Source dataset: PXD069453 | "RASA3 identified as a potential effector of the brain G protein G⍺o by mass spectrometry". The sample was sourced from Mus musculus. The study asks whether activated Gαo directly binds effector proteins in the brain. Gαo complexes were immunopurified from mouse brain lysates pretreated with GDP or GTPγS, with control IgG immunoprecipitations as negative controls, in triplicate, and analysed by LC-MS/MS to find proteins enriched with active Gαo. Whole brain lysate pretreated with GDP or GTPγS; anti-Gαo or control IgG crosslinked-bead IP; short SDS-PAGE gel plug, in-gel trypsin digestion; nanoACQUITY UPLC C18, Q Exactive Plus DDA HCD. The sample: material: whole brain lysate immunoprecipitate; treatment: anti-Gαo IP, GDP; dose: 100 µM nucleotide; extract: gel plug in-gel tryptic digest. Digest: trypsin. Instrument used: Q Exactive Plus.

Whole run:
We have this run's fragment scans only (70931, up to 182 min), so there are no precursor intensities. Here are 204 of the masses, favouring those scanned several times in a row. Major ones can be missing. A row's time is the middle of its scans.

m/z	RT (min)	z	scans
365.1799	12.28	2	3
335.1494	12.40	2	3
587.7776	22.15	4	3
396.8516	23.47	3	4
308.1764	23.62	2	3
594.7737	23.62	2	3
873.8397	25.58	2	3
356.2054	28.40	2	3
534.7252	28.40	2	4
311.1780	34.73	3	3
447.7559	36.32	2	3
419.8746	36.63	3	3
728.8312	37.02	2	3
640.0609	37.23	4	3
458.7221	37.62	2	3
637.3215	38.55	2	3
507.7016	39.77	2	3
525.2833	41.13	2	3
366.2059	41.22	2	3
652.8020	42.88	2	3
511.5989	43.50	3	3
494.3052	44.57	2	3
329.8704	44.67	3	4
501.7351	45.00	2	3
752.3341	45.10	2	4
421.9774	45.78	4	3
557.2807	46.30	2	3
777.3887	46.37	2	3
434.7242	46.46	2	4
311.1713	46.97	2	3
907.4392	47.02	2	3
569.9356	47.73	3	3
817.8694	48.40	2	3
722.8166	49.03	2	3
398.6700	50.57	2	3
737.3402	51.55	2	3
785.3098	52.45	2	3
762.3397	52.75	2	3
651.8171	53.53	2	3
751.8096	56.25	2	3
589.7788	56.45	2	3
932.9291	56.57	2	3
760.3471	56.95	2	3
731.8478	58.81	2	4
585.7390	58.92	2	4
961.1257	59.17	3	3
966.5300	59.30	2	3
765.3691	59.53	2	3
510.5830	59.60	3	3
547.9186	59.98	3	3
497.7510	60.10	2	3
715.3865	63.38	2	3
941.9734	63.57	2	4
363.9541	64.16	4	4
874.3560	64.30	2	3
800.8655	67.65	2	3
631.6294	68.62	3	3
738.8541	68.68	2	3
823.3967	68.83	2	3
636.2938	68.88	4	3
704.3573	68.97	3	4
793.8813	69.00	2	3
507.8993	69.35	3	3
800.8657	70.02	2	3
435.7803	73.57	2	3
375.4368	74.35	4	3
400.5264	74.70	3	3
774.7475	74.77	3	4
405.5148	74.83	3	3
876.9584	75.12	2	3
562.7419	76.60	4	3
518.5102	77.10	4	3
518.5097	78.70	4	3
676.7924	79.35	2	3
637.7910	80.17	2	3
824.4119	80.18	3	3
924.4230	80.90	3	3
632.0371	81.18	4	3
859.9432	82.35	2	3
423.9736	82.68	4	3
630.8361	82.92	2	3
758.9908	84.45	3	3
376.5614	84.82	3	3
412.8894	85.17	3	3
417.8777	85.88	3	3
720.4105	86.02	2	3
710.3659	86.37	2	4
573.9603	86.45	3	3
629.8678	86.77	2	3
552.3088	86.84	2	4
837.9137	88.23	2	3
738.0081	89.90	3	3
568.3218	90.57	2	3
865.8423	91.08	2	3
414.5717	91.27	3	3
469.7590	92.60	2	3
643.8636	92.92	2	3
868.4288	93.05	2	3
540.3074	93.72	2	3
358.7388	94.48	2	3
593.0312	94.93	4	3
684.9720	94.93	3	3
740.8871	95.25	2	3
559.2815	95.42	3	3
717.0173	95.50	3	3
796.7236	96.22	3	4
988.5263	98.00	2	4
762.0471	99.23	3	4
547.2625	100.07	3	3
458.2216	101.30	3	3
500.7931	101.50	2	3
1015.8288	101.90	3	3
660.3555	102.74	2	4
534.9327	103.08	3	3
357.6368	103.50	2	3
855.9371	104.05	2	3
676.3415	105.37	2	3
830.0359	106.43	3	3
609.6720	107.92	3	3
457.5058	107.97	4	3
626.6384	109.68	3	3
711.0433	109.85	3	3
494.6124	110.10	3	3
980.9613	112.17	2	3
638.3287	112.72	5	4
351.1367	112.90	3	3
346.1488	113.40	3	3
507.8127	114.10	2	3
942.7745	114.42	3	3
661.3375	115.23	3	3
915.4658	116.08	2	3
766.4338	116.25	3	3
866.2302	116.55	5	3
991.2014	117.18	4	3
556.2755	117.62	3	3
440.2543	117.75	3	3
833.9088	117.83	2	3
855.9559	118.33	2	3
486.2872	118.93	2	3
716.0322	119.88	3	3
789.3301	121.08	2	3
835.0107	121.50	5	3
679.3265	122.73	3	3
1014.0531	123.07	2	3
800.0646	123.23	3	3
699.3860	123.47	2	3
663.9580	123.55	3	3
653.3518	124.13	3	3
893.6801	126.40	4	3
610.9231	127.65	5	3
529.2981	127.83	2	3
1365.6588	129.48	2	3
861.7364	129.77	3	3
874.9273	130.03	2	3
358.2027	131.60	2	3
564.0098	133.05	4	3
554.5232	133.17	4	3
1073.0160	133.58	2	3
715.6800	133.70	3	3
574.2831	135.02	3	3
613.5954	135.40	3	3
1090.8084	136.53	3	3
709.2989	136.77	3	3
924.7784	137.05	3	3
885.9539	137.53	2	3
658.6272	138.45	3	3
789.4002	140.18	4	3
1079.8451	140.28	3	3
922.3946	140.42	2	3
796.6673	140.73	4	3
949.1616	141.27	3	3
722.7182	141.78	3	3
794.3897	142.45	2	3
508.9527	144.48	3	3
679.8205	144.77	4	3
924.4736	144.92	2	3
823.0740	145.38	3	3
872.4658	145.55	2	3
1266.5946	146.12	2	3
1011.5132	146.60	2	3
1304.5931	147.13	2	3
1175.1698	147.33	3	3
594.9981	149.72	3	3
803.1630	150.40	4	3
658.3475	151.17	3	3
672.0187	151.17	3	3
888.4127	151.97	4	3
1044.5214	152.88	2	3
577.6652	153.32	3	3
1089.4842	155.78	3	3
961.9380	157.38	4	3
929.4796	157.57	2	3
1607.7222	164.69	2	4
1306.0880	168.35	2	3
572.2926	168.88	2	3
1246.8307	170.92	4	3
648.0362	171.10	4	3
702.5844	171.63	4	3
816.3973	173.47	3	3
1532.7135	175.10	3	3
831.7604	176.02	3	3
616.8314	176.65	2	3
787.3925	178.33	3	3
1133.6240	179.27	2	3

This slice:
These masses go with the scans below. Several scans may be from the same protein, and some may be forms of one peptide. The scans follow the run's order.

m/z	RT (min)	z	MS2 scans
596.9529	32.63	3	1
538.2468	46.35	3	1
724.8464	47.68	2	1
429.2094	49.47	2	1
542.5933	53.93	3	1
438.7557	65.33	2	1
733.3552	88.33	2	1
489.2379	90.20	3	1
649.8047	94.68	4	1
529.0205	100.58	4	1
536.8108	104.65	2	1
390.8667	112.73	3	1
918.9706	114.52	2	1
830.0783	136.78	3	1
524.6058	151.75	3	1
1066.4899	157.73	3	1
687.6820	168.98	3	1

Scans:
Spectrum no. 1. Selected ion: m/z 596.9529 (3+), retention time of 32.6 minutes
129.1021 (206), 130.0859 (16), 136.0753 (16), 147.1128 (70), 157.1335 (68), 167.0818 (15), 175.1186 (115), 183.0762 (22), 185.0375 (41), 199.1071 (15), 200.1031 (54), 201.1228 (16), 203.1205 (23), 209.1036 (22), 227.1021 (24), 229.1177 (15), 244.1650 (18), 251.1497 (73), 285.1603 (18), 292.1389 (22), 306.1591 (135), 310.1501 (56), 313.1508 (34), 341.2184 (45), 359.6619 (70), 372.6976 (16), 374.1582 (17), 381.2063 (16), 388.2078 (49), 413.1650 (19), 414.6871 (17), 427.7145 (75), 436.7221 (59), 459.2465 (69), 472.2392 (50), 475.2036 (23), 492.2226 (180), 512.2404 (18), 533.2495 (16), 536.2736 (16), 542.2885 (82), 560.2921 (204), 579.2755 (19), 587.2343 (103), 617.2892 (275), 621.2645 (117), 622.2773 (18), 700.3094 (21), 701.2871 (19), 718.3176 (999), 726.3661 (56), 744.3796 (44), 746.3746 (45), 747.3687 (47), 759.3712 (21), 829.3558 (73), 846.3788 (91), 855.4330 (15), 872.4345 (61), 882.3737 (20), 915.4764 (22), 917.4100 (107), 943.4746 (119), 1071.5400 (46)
Assignments:
175.1186 → y1
306.1591 → y2
492.2226 → y4
621.2645 → y5
718.3176 → y6
359.6619 → y6²⁺
846.3788 → y7
917.4100 → y8
251.1497 → b2
388.2078 → b3
459.2465 → b4
560.2921 → b5
744.3796 → b7
372.6976 → b7²⁺
872.4345 → b8
436.7221 → b8²⁺
943.4746 → b9
472.2392 → b9²⁺
1071.5400 → b10
536.2736 → b10²⁺
700.3094 → y6-H2O
701.2871 → y6-NH3
829.3558 → y7-NH3
414.6871 → y7-H2O²⁺
542.2885 → b5-H2O
726.3661 → b7-H2O
427.7145 → b8-H2O²⁺
915.4764 → a9
199.1071 → int. TP
200.1031 → int. QA
209.1036 → int. HA
227.1021 → int. PE
292.1389 → int. HAT-H2O
310.1501 → int. HAT
313.1508 → int. PSQ
413.1650 → int. PEGE
Matches: {"IHHATPSQAQPEGEMR": "almost certain"}
Source protein: Coiled-coil domain-containing protein 92 (Ccdc92, Q8VDN4)

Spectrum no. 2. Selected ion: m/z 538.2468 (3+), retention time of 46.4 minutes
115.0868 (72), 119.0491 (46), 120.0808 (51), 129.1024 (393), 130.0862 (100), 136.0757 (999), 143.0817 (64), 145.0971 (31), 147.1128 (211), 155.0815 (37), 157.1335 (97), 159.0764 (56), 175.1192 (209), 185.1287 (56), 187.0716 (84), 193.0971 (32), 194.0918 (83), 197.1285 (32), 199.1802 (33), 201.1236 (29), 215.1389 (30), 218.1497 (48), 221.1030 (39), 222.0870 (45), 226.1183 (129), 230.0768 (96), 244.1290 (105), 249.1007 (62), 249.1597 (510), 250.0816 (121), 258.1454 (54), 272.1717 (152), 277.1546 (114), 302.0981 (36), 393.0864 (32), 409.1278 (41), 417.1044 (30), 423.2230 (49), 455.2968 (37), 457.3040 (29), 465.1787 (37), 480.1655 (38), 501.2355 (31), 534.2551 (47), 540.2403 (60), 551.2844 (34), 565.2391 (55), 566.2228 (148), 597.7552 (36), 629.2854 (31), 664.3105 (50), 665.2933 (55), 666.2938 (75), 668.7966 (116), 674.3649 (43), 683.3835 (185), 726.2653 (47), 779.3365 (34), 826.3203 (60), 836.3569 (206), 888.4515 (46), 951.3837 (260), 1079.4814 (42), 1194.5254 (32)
Assignments:
175.1192 → y1
565.2391 → y4
664.3105 → y5
779.3365 → y6
836.3569 → y7
951.3837 → y8
1079.4814 → y9
540.2403 → y9²⁺
597.7552 → y10²⁺
668.7966 → y12²⁺
277.1546 → b2
534.2551 → b5
249.1597 → a2
115.0868 → int. AA-CO
143.0817 → int. AA
157.1335 → int. LA-CO
159.0764 → int. AD-CO
185.1287 → int. LA
187.0716 → int. AD
201.1236 → int. VT
244.1290 → int. DK
136.0757 → immonium Y
Matches: {"YLAADKDGN(+0.98)VTC(+57.02)ER": "about even"}
Source protein: Fascin (Fscn1, Q61553), if the peptide is right

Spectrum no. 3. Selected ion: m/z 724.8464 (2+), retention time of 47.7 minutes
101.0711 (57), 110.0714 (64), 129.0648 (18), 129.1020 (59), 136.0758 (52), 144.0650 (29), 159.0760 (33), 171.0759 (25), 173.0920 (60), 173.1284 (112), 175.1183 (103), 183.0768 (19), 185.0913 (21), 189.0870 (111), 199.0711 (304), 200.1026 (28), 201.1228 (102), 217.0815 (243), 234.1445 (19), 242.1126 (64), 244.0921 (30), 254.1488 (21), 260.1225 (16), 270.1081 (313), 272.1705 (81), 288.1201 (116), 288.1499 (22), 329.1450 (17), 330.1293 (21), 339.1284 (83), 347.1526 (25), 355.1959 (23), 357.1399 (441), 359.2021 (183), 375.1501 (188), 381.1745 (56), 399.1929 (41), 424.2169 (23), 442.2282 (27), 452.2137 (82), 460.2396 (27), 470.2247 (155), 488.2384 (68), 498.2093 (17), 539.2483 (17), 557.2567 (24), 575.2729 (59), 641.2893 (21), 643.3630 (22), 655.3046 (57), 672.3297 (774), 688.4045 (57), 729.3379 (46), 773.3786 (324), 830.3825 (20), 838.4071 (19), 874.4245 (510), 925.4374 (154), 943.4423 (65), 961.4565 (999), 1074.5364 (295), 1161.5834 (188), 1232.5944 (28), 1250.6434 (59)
Assignments:
175.1183 → y1
272.1705 → y2
359.2021 → y3
672.3297 → y6
773.3786 → y7
1074.5364 → y10
1161.5834 → y11
1232.5944 → y12
217.0815 → b2
288.1201 → b3
375.1501 → b4
488.2384 → b5
575.2729 → b6
874.4245 → b9
961.4565 → b10
655.3046 → y6-NH3
199.0711 → b2-H2O
270.1081 → b3-H2O
357.1399 → b4-H2O
470.2247 → b5-H2O
557.2567 → b6-H2O
943.4423 → b10-H2O
189.0870 → a2
260.1225 → a3
347.1526 → a4
460.2396 → a5
159.0760 → int. AS
173.0920 → int. TA
173.1284 → int. SL-CO
185.0913 → int. PS
201.1228 → int. SL
Matches: {"DTASLSTTPSESPR": "almost certain"}
Source protein: Gephyrin (Gphn, Q8BUV3)

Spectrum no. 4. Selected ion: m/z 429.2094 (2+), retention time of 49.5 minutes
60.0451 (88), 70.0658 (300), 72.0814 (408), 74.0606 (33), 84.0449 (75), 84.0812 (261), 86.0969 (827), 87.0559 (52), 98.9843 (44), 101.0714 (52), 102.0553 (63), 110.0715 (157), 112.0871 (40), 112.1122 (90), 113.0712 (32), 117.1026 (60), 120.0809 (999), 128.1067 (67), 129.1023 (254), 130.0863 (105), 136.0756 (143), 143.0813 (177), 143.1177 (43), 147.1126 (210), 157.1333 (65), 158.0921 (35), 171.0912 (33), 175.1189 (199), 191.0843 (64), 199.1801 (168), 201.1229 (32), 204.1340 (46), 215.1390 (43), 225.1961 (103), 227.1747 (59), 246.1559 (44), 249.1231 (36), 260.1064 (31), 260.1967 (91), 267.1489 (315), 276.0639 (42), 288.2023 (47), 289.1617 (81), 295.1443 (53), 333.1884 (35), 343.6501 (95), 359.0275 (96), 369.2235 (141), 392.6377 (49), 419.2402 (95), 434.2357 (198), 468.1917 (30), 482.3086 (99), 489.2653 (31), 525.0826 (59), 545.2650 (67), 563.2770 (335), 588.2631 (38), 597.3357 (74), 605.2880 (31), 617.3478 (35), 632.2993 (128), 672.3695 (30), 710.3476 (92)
Assignments:
175.1189 → y1
333.1884 → y3
434.2357 → y4
563.2770 → y5
710.3476 → y6
295.1443 → b2
158.0921 → y1-NH3
545.2650 → y5-H2O
267.1489 → a2
60.0451 → immonium S
74.0606 → immonium T
84.0449 → immonium E-H2O
102.0553 → immonium E
112.0871 → immonium R-NH3
120.0809 → immonium F
Matches: {"FFETASR": "almost certain"}
Source protein: Oligophrenin-1 (Ophn1, Q99J31)

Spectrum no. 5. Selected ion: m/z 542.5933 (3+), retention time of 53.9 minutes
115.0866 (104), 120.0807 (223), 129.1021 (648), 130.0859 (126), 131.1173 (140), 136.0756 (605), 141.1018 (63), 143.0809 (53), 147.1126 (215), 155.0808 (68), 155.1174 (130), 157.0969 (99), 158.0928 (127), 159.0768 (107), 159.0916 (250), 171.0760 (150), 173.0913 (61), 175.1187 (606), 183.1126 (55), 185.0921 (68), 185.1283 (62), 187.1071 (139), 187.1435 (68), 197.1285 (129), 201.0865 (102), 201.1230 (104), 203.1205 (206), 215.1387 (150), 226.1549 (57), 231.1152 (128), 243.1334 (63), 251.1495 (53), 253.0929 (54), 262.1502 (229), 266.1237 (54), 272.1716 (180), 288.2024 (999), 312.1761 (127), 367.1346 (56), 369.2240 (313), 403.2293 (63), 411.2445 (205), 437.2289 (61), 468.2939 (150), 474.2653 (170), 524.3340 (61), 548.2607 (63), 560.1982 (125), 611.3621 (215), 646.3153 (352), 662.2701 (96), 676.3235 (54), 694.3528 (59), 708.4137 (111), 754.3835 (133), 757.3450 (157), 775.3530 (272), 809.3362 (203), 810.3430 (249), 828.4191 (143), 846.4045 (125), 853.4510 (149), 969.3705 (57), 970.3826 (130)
Assignments:
175.1187 → y1
288.2024 → y2
403.2293 → y3
474.2653 → y4
646.3153 → y6
775.3530 → y7
437.2289 → b3
158.0928 → y1-NH3
757.3450 → y7-H2O
548.2607 → b4-NH3
676.3235 → b5-NH3
159.0916 → immonium W
Matches: {"WIHQQSAEGDADIR": "almost certain"}
Source protein: Death-associated protein kinase 1 (Dapk1, Q80YE7)

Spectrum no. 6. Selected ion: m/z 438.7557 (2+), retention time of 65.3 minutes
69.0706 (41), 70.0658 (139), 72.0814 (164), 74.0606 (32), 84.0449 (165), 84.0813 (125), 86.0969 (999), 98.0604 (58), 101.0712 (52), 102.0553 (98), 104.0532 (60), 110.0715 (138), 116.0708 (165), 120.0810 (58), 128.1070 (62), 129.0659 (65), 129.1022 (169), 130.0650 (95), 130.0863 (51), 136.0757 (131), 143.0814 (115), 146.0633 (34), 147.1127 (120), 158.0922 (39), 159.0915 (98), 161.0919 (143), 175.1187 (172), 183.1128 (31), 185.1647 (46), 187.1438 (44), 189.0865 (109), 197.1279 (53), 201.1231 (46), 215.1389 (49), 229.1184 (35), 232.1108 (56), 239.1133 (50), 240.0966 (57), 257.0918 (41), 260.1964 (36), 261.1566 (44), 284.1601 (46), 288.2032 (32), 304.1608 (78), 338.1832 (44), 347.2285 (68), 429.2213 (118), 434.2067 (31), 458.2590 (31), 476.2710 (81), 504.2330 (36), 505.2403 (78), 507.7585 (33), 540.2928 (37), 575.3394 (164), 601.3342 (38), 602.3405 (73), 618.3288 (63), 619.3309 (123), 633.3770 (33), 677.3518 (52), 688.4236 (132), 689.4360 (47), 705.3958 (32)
Assignments:
147.1127 → y1
260.1964 → y2
347.2285 → y3
476.2710 → y4
575.3394 → y5
688.4236 → y6
189.0865 → b2
129.1022 → y1-H2O
130.0863 → y1-NH3
458.2590 → y4-H2O
284.1601 → b3-H2O
161.0919 → a2
72.0814 → immonium V
74.0606 → immonium T
84.0449 → immonium E-H2O
84.0813 → immonium K-NH3
86.0969 → immonium L/I
102.0553 → immonium E
Matches: {"STLVESLK": "almost certain"}
Source protein: Death-associated protein kinase 1 (Dapk1, Q80YE7)

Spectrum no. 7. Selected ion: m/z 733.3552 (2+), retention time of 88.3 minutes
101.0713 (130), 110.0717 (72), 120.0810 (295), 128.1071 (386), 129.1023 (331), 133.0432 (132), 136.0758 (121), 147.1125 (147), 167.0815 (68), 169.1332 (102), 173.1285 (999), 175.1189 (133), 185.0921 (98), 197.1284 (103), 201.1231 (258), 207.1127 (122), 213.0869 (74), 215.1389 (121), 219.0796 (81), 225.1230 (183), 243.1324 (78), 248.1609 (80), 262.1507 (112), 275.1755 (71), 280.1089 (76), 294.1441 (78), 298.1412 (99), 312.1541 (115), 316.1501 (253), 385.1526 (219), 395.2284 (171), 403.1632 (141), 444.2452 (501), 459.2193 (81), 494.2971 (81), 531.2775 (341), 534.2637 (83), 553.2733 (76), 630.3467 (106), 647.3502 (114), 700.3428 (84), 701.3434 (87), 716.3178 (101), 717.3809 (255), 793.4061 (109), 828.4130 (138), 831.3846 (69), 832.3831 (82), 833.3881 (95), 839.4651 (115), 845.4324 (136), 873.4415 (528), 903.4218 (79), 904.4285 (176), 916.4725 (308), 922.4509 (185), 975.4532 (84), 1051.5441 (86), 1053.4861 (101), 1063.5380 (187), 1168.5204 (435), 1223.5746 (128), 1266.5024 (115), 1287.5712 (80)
Assignments:
147.1125 → y1
444.2452 → y4
531.2775 → y5
630.3467 → y6
717.3809 → y7
845.4324 → y8
916.4725 → y9
1063.5380 → y10
1223.5746 → y11
243.1324 → b2
403.1632 → b3
129.1023 → y1-H2O
700.3428 → y7-NH3
828.4130 → y8-NH3
225.1230 → b2-H2O
385.1526 → b3-H2O
128.1071 → a1
215.1389 → a2
298.1412 → int. PAE
101.0713 → immonium Q
120.0810 → immonium F
133.0432 → immonium C(cam)
Matches: {"(+42.01)-LSC(+57.02)FAQSVSPAEK": "highly likely"}
Source protein: Fascin (Fscn1, Q61553)

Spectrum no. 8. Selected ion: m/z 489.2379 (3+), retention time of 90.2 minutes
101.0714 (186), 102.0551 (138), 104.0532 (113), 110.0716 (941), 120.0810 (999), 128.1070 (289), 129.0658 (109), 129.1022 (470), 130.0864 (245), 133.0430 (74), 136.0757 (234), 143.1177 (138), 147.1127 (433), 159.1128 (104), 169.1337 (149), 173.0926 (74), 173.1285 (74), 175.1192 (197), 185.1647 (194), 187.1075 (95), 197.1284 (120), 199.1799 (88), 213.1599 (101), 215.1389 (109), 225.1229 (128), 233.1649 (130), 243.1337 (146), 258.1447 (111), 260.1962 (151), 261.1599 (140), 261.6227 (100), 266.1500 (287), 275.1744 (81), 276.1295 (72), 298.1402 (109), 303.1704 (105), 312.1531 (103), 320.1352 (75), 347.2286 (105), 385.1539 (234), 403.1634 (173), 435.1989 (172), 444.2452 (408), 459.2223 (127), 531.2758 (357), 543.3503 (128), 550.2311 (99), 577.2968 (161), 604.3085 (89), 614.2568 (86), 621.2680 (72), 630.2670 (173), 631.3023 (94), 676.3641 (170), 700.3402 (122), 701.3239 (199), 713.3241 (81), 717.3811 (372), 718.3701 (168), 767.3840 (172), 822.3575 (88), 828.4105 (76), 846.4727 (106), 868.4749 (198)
Same neutral mass as scan 7, in a different charge state, but 2 min later. The peaks in common include scan 7's b2, b3, y1, y4, y5 and y7.
Assignments:
147.1127 → y1
444.2452 → y4
531.2758 → y5
717.3811 → y7
243.1337 → b2
403.1634 → b3
550.2311 → b4
621.2680 → b5
129.1022 → y1-H2O
130.0864 → y1-NH3
258.1447 → y2-H2O
828.4105 → y8-NH3
225.1229 → b2-H2O
385.1539 → b3-H2O
128.1070 → a1
215.1389 → a2
298.1402 → int. PAE
101.0714 → immonium Q
102.0551 → immonium E
120.0810 → immonium F
133.0430 → immonium C(cam)
Matches: {"(+42.01)-LSC(+57.02)FAQSVSPAEK": "highly likely"}
Source protein: Fascin (Fscn1, Q61553)

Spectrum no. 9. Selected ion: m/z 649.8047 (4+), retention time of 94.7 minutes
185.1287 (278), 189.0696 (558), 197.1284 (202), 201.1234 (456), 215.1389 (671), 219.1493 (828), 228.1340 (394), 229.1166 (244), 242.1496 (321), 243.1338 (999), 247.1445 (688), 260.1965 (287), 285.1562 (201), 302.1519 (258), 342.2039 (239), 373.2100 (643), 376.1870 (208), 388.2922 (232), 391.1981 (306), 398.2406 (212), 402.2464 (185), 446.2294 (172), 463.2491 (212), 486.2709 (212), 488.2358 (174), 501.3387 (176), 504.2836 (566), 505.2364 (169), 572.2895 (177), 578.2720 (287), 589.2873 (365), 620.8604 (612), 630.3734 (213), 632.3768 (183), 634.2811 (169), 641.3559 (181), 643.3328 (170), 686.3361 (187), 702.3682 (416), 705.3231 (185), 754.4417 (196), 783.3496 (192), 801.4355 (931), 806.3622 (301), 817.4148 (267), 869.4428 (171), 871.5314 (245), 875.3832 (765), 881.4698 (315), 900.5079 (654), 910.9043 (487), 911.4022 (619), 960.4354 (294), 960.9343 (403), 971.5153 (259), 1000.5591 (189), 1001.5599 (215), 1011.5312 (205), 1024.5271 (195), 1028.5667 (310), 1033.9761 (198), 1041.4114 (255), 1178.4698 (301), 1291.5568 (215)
Assignments:
463.2491 → y4
578.2720 → y5
1041.4114 → y9
1178.4698 → y10
1291.5568 → y11
783.3496 → y13²⁺
875.3832 → y15²⁺
910.9043 → y16²⁺
960.4354 → y17²⁺
1033.9761 → y18²⁺
189.0696 → b2
302.1519 → b3
446.2294 → y4-NH3
911.4022 → y16²⁺ isotope
960.9343 → y17²⁺ isotope
Matches: {"GMLEVFVAPSHHLHC(+57.02)STDDQSTK": "almost certain"}
Source protein: Death-associated protein kinase 1 (Dapk1, Q80YE7)

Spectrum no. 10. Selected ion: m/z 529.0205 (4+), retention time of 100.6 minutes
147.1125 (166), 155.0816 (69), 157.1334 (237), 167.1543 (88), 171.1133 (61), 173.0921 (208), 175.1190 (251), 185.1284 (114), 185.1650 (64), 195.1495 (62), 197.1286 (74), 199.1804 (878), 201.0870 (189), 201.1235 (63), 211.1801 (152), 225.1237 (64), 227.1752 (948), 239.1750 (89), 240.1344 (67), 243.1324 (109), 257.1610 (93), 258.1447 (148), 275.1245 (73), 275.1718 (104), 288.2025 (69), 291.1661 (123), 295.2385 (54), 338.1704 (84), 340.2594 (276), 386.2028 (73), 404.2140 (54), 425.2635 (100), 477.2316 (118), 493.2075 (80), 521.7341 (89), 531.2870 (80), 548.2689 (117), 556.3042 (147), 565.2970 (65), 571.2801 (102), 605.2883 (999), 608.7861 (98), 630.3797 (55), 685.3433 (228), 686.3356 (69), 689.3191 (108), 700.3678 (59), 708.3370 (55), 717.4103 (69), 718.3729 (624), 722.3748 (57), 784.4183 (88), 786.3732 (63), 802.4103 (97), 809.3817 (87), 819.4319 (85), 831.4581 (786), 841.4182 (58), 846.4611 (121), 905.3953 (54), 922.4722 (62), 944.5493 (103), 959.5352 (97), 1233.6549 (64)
Assignments:
175.1190 → y1
425.2635 → y3
556.3042 → y4
685.3433 → y5
784.4183 → y6
608.7861 → b12²⁺
521.7341 → b10-H2O²⁺
571.2801 → b11-H2O²⁺
Matches: {"GHLDHEQVGSVGLVEMLHR": "highly likely"}
Source protein: WD repeat domain phosphoinositide-interacting protein 4 (Wdr45, Q91VM3)

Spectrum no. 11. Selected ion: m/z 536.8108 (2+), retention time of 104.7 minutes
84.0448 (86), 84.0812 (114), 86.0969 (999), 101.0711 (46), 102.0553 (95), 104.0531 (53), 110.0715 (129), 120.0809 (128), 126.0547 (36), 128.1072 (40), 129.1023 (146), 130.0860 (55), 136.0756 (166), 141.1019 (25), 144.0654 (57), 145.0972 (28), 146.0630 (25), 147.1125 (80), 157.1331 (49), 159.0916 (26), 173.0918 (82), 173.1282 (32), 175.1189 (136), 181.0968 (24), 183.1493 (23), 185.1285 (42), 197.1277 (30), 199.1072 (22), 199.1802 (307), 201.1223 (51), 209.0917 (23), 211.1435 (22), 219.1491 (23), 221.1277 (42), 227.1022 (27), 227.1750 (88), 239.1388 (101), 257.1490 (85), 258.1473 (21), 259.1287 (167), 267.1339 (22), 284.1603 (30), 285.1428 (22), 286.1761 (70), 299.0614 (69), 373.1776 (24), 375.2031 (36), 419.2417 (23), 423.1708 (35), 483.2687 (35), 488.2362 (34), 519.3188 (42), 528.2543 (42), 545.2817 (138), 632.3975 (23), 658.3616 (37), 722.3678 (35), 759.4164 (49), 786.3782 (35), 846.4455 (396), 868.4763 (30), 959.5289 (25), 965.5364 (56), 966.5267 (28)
Assignments:
175.1189 → y1
545.2817 → y4
658.3616 → y5
759.4164 → y6
846.4455 → y7
959.5289 → y8
227.1750 → b2
528.2543 → y4-NH3
199.1802 → a2
173.1282 → int. IS-CO
183.1493 → int. LP-CO
201.1223 → int. IS
211.1435 → int. LP
86.0969 → immonium L/I
159.0916 → immonium W
Matches: {"IISTLPSWR": "almost certain"}
Source protein: Death-associated protein kinase 1 (Dapk1, Q80YE7)

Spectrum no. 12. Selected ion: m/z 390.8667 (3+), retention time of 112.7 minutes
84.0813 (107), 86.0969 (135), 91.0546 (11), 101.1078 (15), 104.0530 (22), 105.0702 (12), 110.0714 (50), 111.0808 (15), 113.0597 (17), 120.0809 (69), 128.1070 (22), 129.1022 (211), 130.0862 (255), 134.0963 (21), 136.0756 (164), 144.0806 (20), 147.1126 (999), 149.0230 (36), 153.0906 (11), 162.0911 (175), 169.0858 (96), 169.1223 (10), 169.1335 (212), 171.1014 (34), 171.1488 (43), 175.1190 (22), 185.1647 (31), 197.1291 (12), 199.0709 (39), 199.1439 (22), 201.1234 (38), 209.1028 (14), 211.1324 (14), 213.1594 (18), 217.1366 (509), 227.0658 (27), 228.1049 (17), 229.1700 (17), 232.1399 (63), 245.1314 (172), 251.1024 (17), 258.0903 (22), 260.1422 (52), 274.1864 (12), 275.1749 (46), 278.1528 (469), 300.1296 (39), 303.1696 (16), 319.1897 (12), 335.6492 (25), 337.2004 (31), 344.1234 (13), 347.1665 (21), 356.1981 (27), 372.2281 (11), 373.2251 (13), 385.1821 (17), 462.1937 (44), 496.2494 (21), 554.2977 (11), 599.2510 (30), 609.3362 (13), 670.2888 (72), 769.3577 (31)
Assignments:
175.1190 → y1
232.1399 → y2
347.1665 → y3
462.1937 → y4
599.2510 → y5
300.1296 → y5²⁺
670.2888 → y6
335.6492 → y6²⁺
769.3577 → y7
385.1821 → y7²⁺
303.1696 → b2
162.0911 → a1
275.1749 → a2
86.0969 → immonium L/I
110.0714 → immonium H
120.0809 → immonium F
Matches: {"(+42.01)-FLVVAHDDGR": "more likely than not"}
Source protein: Fascin (Fscn1, Q61553), if the peptide is right

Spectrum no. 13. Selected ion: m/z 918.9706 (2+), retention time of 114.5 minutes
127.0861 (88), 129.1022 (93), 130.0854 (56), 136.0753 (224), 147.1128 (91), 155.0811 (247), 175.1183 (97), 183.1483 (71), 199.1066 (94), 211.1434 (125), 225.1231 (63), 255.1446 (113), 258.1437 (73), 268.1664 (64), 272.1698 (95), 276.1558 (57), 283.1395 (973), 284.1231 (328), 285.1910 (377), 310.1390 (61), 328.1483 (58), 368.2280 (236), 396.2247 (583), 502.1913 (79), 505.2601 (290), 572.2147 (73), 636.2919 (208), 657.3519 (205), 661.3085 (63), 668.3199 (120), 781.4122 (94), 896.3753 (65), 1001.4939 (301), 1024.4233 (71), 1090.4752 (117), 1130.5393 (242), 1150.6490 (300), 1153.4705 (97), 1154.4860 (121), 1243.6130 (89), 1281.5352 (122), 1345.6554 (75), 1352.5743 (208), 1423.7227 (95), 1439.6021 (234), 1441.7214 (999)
Assignments:
147.1128 → y1
276.1558 → y2
505.2601 → y4
668.3199 → y5
781.4122 → y6
1001.4939 → y8
1130.5393 → y9
1243.6130 → y10
1441.7214 → y12
211.1434 → b2
268.1664 → b3
396.2247 → b4
129.1022 → y1-H2O
130.0854 → y1-NH3
258.1437 → y2-H2O
1423.7227 → y12-H2O
183.1483 → a2
368.2280 → a4
127.0861 → int. PG-CO
155.0811 → int. PG
199.1066 → int. PT
283.1395 → int. PGQ
136.0753 → immonium Y
Matches: {"LPGQPTIEGYLYTQEK": "almost certain"}
Source protein: Oligophrenin-1 (Ophn1, Q99J31)

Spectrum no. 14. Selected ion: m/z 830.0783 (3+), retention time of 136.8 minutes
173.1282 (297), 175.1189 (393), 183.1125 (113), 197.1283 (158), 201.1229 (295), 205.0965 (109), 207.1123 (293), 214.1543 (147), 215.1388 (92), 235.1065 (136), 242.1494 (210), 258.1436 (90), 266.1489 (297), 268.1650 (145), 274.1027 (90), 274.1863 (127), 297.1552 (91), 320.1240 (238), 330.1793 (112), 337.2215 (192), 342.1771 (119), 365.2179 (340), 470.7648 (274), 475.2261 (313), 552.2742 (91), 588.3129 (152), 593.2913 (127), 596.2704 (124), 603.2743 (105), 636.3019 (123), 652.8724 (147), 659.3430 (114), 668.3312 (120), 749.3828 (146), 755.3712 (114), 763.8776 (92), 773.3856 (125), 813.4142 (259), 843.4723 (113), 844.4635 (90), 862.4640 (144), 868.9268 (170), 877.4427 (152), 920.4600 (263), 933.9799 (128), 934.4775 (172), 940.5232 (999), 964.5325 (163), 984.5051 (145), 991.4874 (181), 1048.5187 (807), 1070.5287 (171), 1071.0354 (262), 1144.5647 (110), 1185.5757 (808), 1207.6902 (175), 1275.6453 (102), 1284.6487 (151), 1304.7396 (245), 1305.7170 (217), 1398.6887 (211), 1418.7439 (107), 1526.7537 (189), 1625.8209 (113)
Assignments:
175.1189 → y1
475.2261 → y5
588.3129 → y6
659.3430 → y7
330.1793 → y7²⁺
773.3856 → y8
920.4600 → y9
991.4874 → y10
1048.5187 → y11
1185.5757 → y12
593.2913 → y12²⁺
1284.6487 → y13
1398.6887 → y14
1526.7537 → y15
763.8776 → y15²⁺
1625.8209 → y16
813.4142 → y16²⁺
877.4427 → y17²⁺
933.9799 → y18²⁺
984.5051 → y19²⁺
1070.5287 → y21²⁺
201.1229 → b2
755.3712 → y8-H2O
868.9268 → y17-NH3²⁺
183.1125 → b2-H2O
603.2743 → b6-H2O
173.1282 → a2
197.1283 → int. TL-H2O
205.0965 → int. FG
207.1123 → int. SF-CO
214.1543 → int. LQ-CO
215.1388 → int. TL
235.1065 → int. SF
242.1494 → int. LQ
274.1027 → int. GDT
320.1240 → int. FGD
342.1771 → int. VQN
934.4775 → y18²⁺ isotope
1071.0354 → y21²⁺ isotope
Matches: {"LSFGDTLQVQNVHGAFNALGGADR as its M+1 isotope": "more likely than not", "LSFGDTLQ(+0.98)VQNVHGAFNALGGADR": "less likely"}
Source protein: Endoplasmic reticulum-Golgi intermediate compartment protein 1 (Ergic1, Q9DC16), if the peptide is right

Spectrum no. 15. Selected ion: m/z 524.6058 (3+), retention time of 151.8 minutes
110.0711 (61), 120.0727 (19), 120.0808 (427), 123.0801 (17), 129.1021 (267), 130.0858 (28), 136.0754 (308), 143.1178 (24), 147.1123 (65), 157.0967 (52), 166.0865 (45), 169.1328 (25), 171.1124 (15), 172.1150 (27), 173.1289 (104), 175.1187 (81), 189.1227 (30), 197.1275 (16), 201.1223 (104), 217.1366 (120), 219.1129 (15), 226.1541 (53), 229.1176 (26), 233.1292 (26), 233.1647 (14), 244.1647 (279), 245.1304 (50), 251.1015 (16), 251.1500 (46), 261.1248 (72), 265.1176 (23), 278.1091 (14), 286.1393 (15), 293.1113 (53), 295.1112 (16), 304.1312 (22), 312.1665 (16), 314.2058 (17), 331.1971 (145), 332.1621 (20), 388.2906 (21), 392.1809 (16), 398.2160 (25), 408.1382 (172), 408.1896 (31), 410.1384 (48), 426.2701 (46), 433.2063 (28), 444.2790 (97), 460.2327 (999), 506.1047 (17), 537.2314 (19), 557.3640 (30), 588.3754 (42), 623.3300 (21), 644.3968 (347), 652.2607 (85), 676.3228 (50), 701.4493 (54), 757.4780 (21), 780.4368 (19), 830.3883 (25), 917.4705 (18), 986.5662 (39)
Assignments:
147.1123 → y1
244.1647 → y2
331.1971 → y3
444.2790 → y4
557.3640 → y5
644.3968 → y6
757.4780 → y7
245.1304 → b2
408.1896 → b3
537.2314 → b4
652.2607 → b5
129.1021 → y1-H2O
130.0858 → y1-NH3
226.1541 → y2-H2O
157.0967 → y3-H2O²⁺
426.2701 → y4-H2O
217.1366 → a2
314.2058 → int. ISI
392.1809 → int. DYI
408.1382 → int. YED
136.0754 → immonium Y
Matches: {"MIYEDYISILSPK": "almost certain"}
Source protein: Regulator of G-protein signaling 17 (Rgs17, Q9QZB0)

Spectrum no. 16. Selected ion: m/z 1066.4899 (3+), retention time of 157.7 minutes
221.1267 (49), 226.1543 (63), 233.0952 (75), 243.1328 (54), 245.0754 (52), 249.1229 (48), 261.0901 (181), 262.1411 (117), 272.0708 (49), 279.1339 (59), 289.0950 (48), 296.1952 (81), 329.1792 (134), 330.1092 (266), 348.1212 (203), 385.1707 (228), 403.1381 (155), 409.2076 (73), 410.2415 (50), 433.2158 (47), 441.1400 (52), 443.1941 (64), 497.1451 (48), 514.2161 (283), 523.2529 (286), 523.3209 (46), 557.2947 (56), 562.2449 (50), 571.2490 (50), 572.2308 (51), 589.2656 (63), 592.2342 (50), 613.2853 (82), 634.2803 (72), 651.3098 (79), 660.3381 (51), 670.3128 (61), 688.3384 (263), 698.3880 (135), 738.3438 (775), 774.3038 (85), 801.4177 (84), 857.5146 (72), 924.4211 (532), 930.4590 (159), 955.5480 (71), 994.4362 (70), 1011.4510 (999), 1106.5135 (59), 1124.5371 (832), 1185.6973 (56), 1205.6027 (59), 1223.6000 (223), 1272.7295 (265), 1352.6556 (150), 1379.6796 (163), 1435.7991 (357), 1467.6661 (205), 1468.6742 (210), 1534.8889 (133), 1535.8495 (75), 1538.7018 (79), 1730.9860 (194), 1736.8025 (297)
Assignments:
262.1411 → y2
409.2076 → y3
523.2529 → y4
651.3098 → y5
738.3438 → y6
924.4211 → y7
1011.4510 → y8
1124.5371 → y9
1223.6000 → y10
1352.6556 → y11
1467.6661 → y12
1538.7018 → y13
1736.8025 → y15
261.0901 → b2
348.1212 → b3
589.2656 → b5
688.3384 → b6
801.4177 → b7
930.4590 → b8
634.2803 → y5-NH3
994.4362 → y8-NH3
1106.5135 → y9-H2O
1205.6027 → y10-H2O
330.1092 → b3-H2O
443.1941 → b4-H2O
571.2490 → b5-H2O
572.2308 → b5-NH3
670.3128 → b6-H2O
233.0952 → a2
660.3381 → a6
243.1328 → int. LE
245.0754 → int. DE
289.0950 → int. C(+57.02)Q
329.1792 → int. SIQ
385.1707 → int. PTAD
403.1381 → int. C(+57.02)QN
514.2161 → int. PTADE
613.2853 → int. PTADEV
1468.6742 → y12 isotope
Matches: {"MESIQVLEEC(+57.02)QNPTADEVLSWSQNFDK": "almost certain"}
Source protein: Regulator of G-protein signaling 17 (Rgs17, Q9QZB0)

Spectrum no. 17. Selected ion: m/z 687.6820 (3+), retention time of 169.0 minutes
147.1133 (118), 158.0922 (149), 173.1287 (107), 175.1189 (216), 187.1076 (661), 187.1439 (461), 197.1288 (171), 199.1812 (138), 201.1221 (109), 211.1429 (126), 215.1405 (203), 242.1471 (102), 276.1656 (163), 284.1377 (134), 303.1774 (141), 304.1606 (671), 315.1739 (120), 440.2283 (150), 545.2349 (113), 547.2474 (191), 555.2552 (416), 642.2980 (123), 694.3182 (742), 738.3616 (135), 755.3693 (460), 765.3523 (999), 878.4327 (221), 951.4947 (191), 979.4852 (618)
Assignments:
175.1189 → y1
304.1606 → y2
547.2474 → y4
694.3182 → y5
765.3523 → y6
878.4327 → y7
979.4852 → y8
555.2552 → b5
158.0922 → y1-NH3
187.1076 → a2
173.1287 → int. SL-CO
187.1439 → int. IT-CO
197.1288 → int. VP
201.1221 → int. SL
215.1405 → int. IT
284.1377 → int. PW
440.2283 → int. VPWG
Matches: {"DVPWGVDSLITLAFQDQ(+0.98)R": "about even", "DVPWGVDSLITLAFQ(+0.98)DQR": "less likely"}
Source protein: Fascin (Fscn1, Q61553)

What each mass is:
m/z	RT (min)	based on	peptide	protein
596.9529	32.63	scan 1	IHHATPSQAQPEGEMR	Ccdc92
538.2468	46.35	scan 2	YLAADKDGN(+0.98)VTC(+57.02)ER (uncertain)	Fscn1, if the peptide is right
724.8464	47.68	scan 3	DTASLSTTPSESPR	Gphn
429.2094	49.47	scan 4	FFETASR	Ophn1
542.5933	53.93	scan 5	WIHQQSAEGDADIR	Dapk1
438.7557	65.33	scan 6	STLVESLK	Dapk1
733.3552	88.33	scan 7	(+42.01)-LSC(+57.02)FAQSVSPAEK	Fscn1
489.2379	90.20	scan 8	(+42.01)-LSC(+57.02)FAQSVSPAEK	Fscn1
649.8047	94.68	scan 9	GMLEVFVAPSHHLHC(+57.02)STDDQSTK	Dapk1
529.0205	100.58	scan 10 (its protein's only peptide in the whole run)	GHLDHEQVGSVGLVEMLHR	Wdr45 (rests on one peptide)
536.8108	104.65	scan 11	IISTLPSWR	Dapk1
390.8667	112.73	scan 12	(+42.01)-FLVVAHDDGR (uncertain)	Fscn1, if the peptide is right
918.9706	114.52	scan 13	LPGQPTIEGYLYTQEK	Ophn1
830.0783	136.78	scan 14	LSFGDTLQVQNVHGAFNALGGADR as its M+1 isotope (uncertain)	Ergic1, if the peptide is right
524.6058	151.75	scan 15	MIYEDYISILSPK	Rgs17
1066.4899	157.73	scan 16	MESIQVLEEC(+57.02)QNPTADEVLSWSQNFDK	Rgs17
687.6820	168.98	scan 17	DVPWGVDSLITLAFQDQ(+0.98)R (site uncertain)	Fscn1

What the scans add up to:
- Scans 4 and 13: 2 peptides of Oligophrenin-1 (Ophn1, Q99J31). These scans cover residues 262-277 and 782-788 of its 802 residues.
- Scans 5, 6, 9 and 11: 4 peptides of Death-associated protein kinase 1 (Dapk1, Q80YE7). These scans cover residues 701-708, 772-794, 969-977 and 1155-1168 of its 1442 residues.
- Scans 7, 8 and 17: 2 peptides of Fascin (Fscn1, Q61553). These scans cover residues 119-131 and 168-185 of its 493 residues. Scans 2 and 12 may belong here too.
- Scans 15 and 16: 2 peptides of Regulator of G-protein signaling 17 (Rgs17, Q9QZB0). These scans cover residues 61-87 and 135-147 of its 210 residues.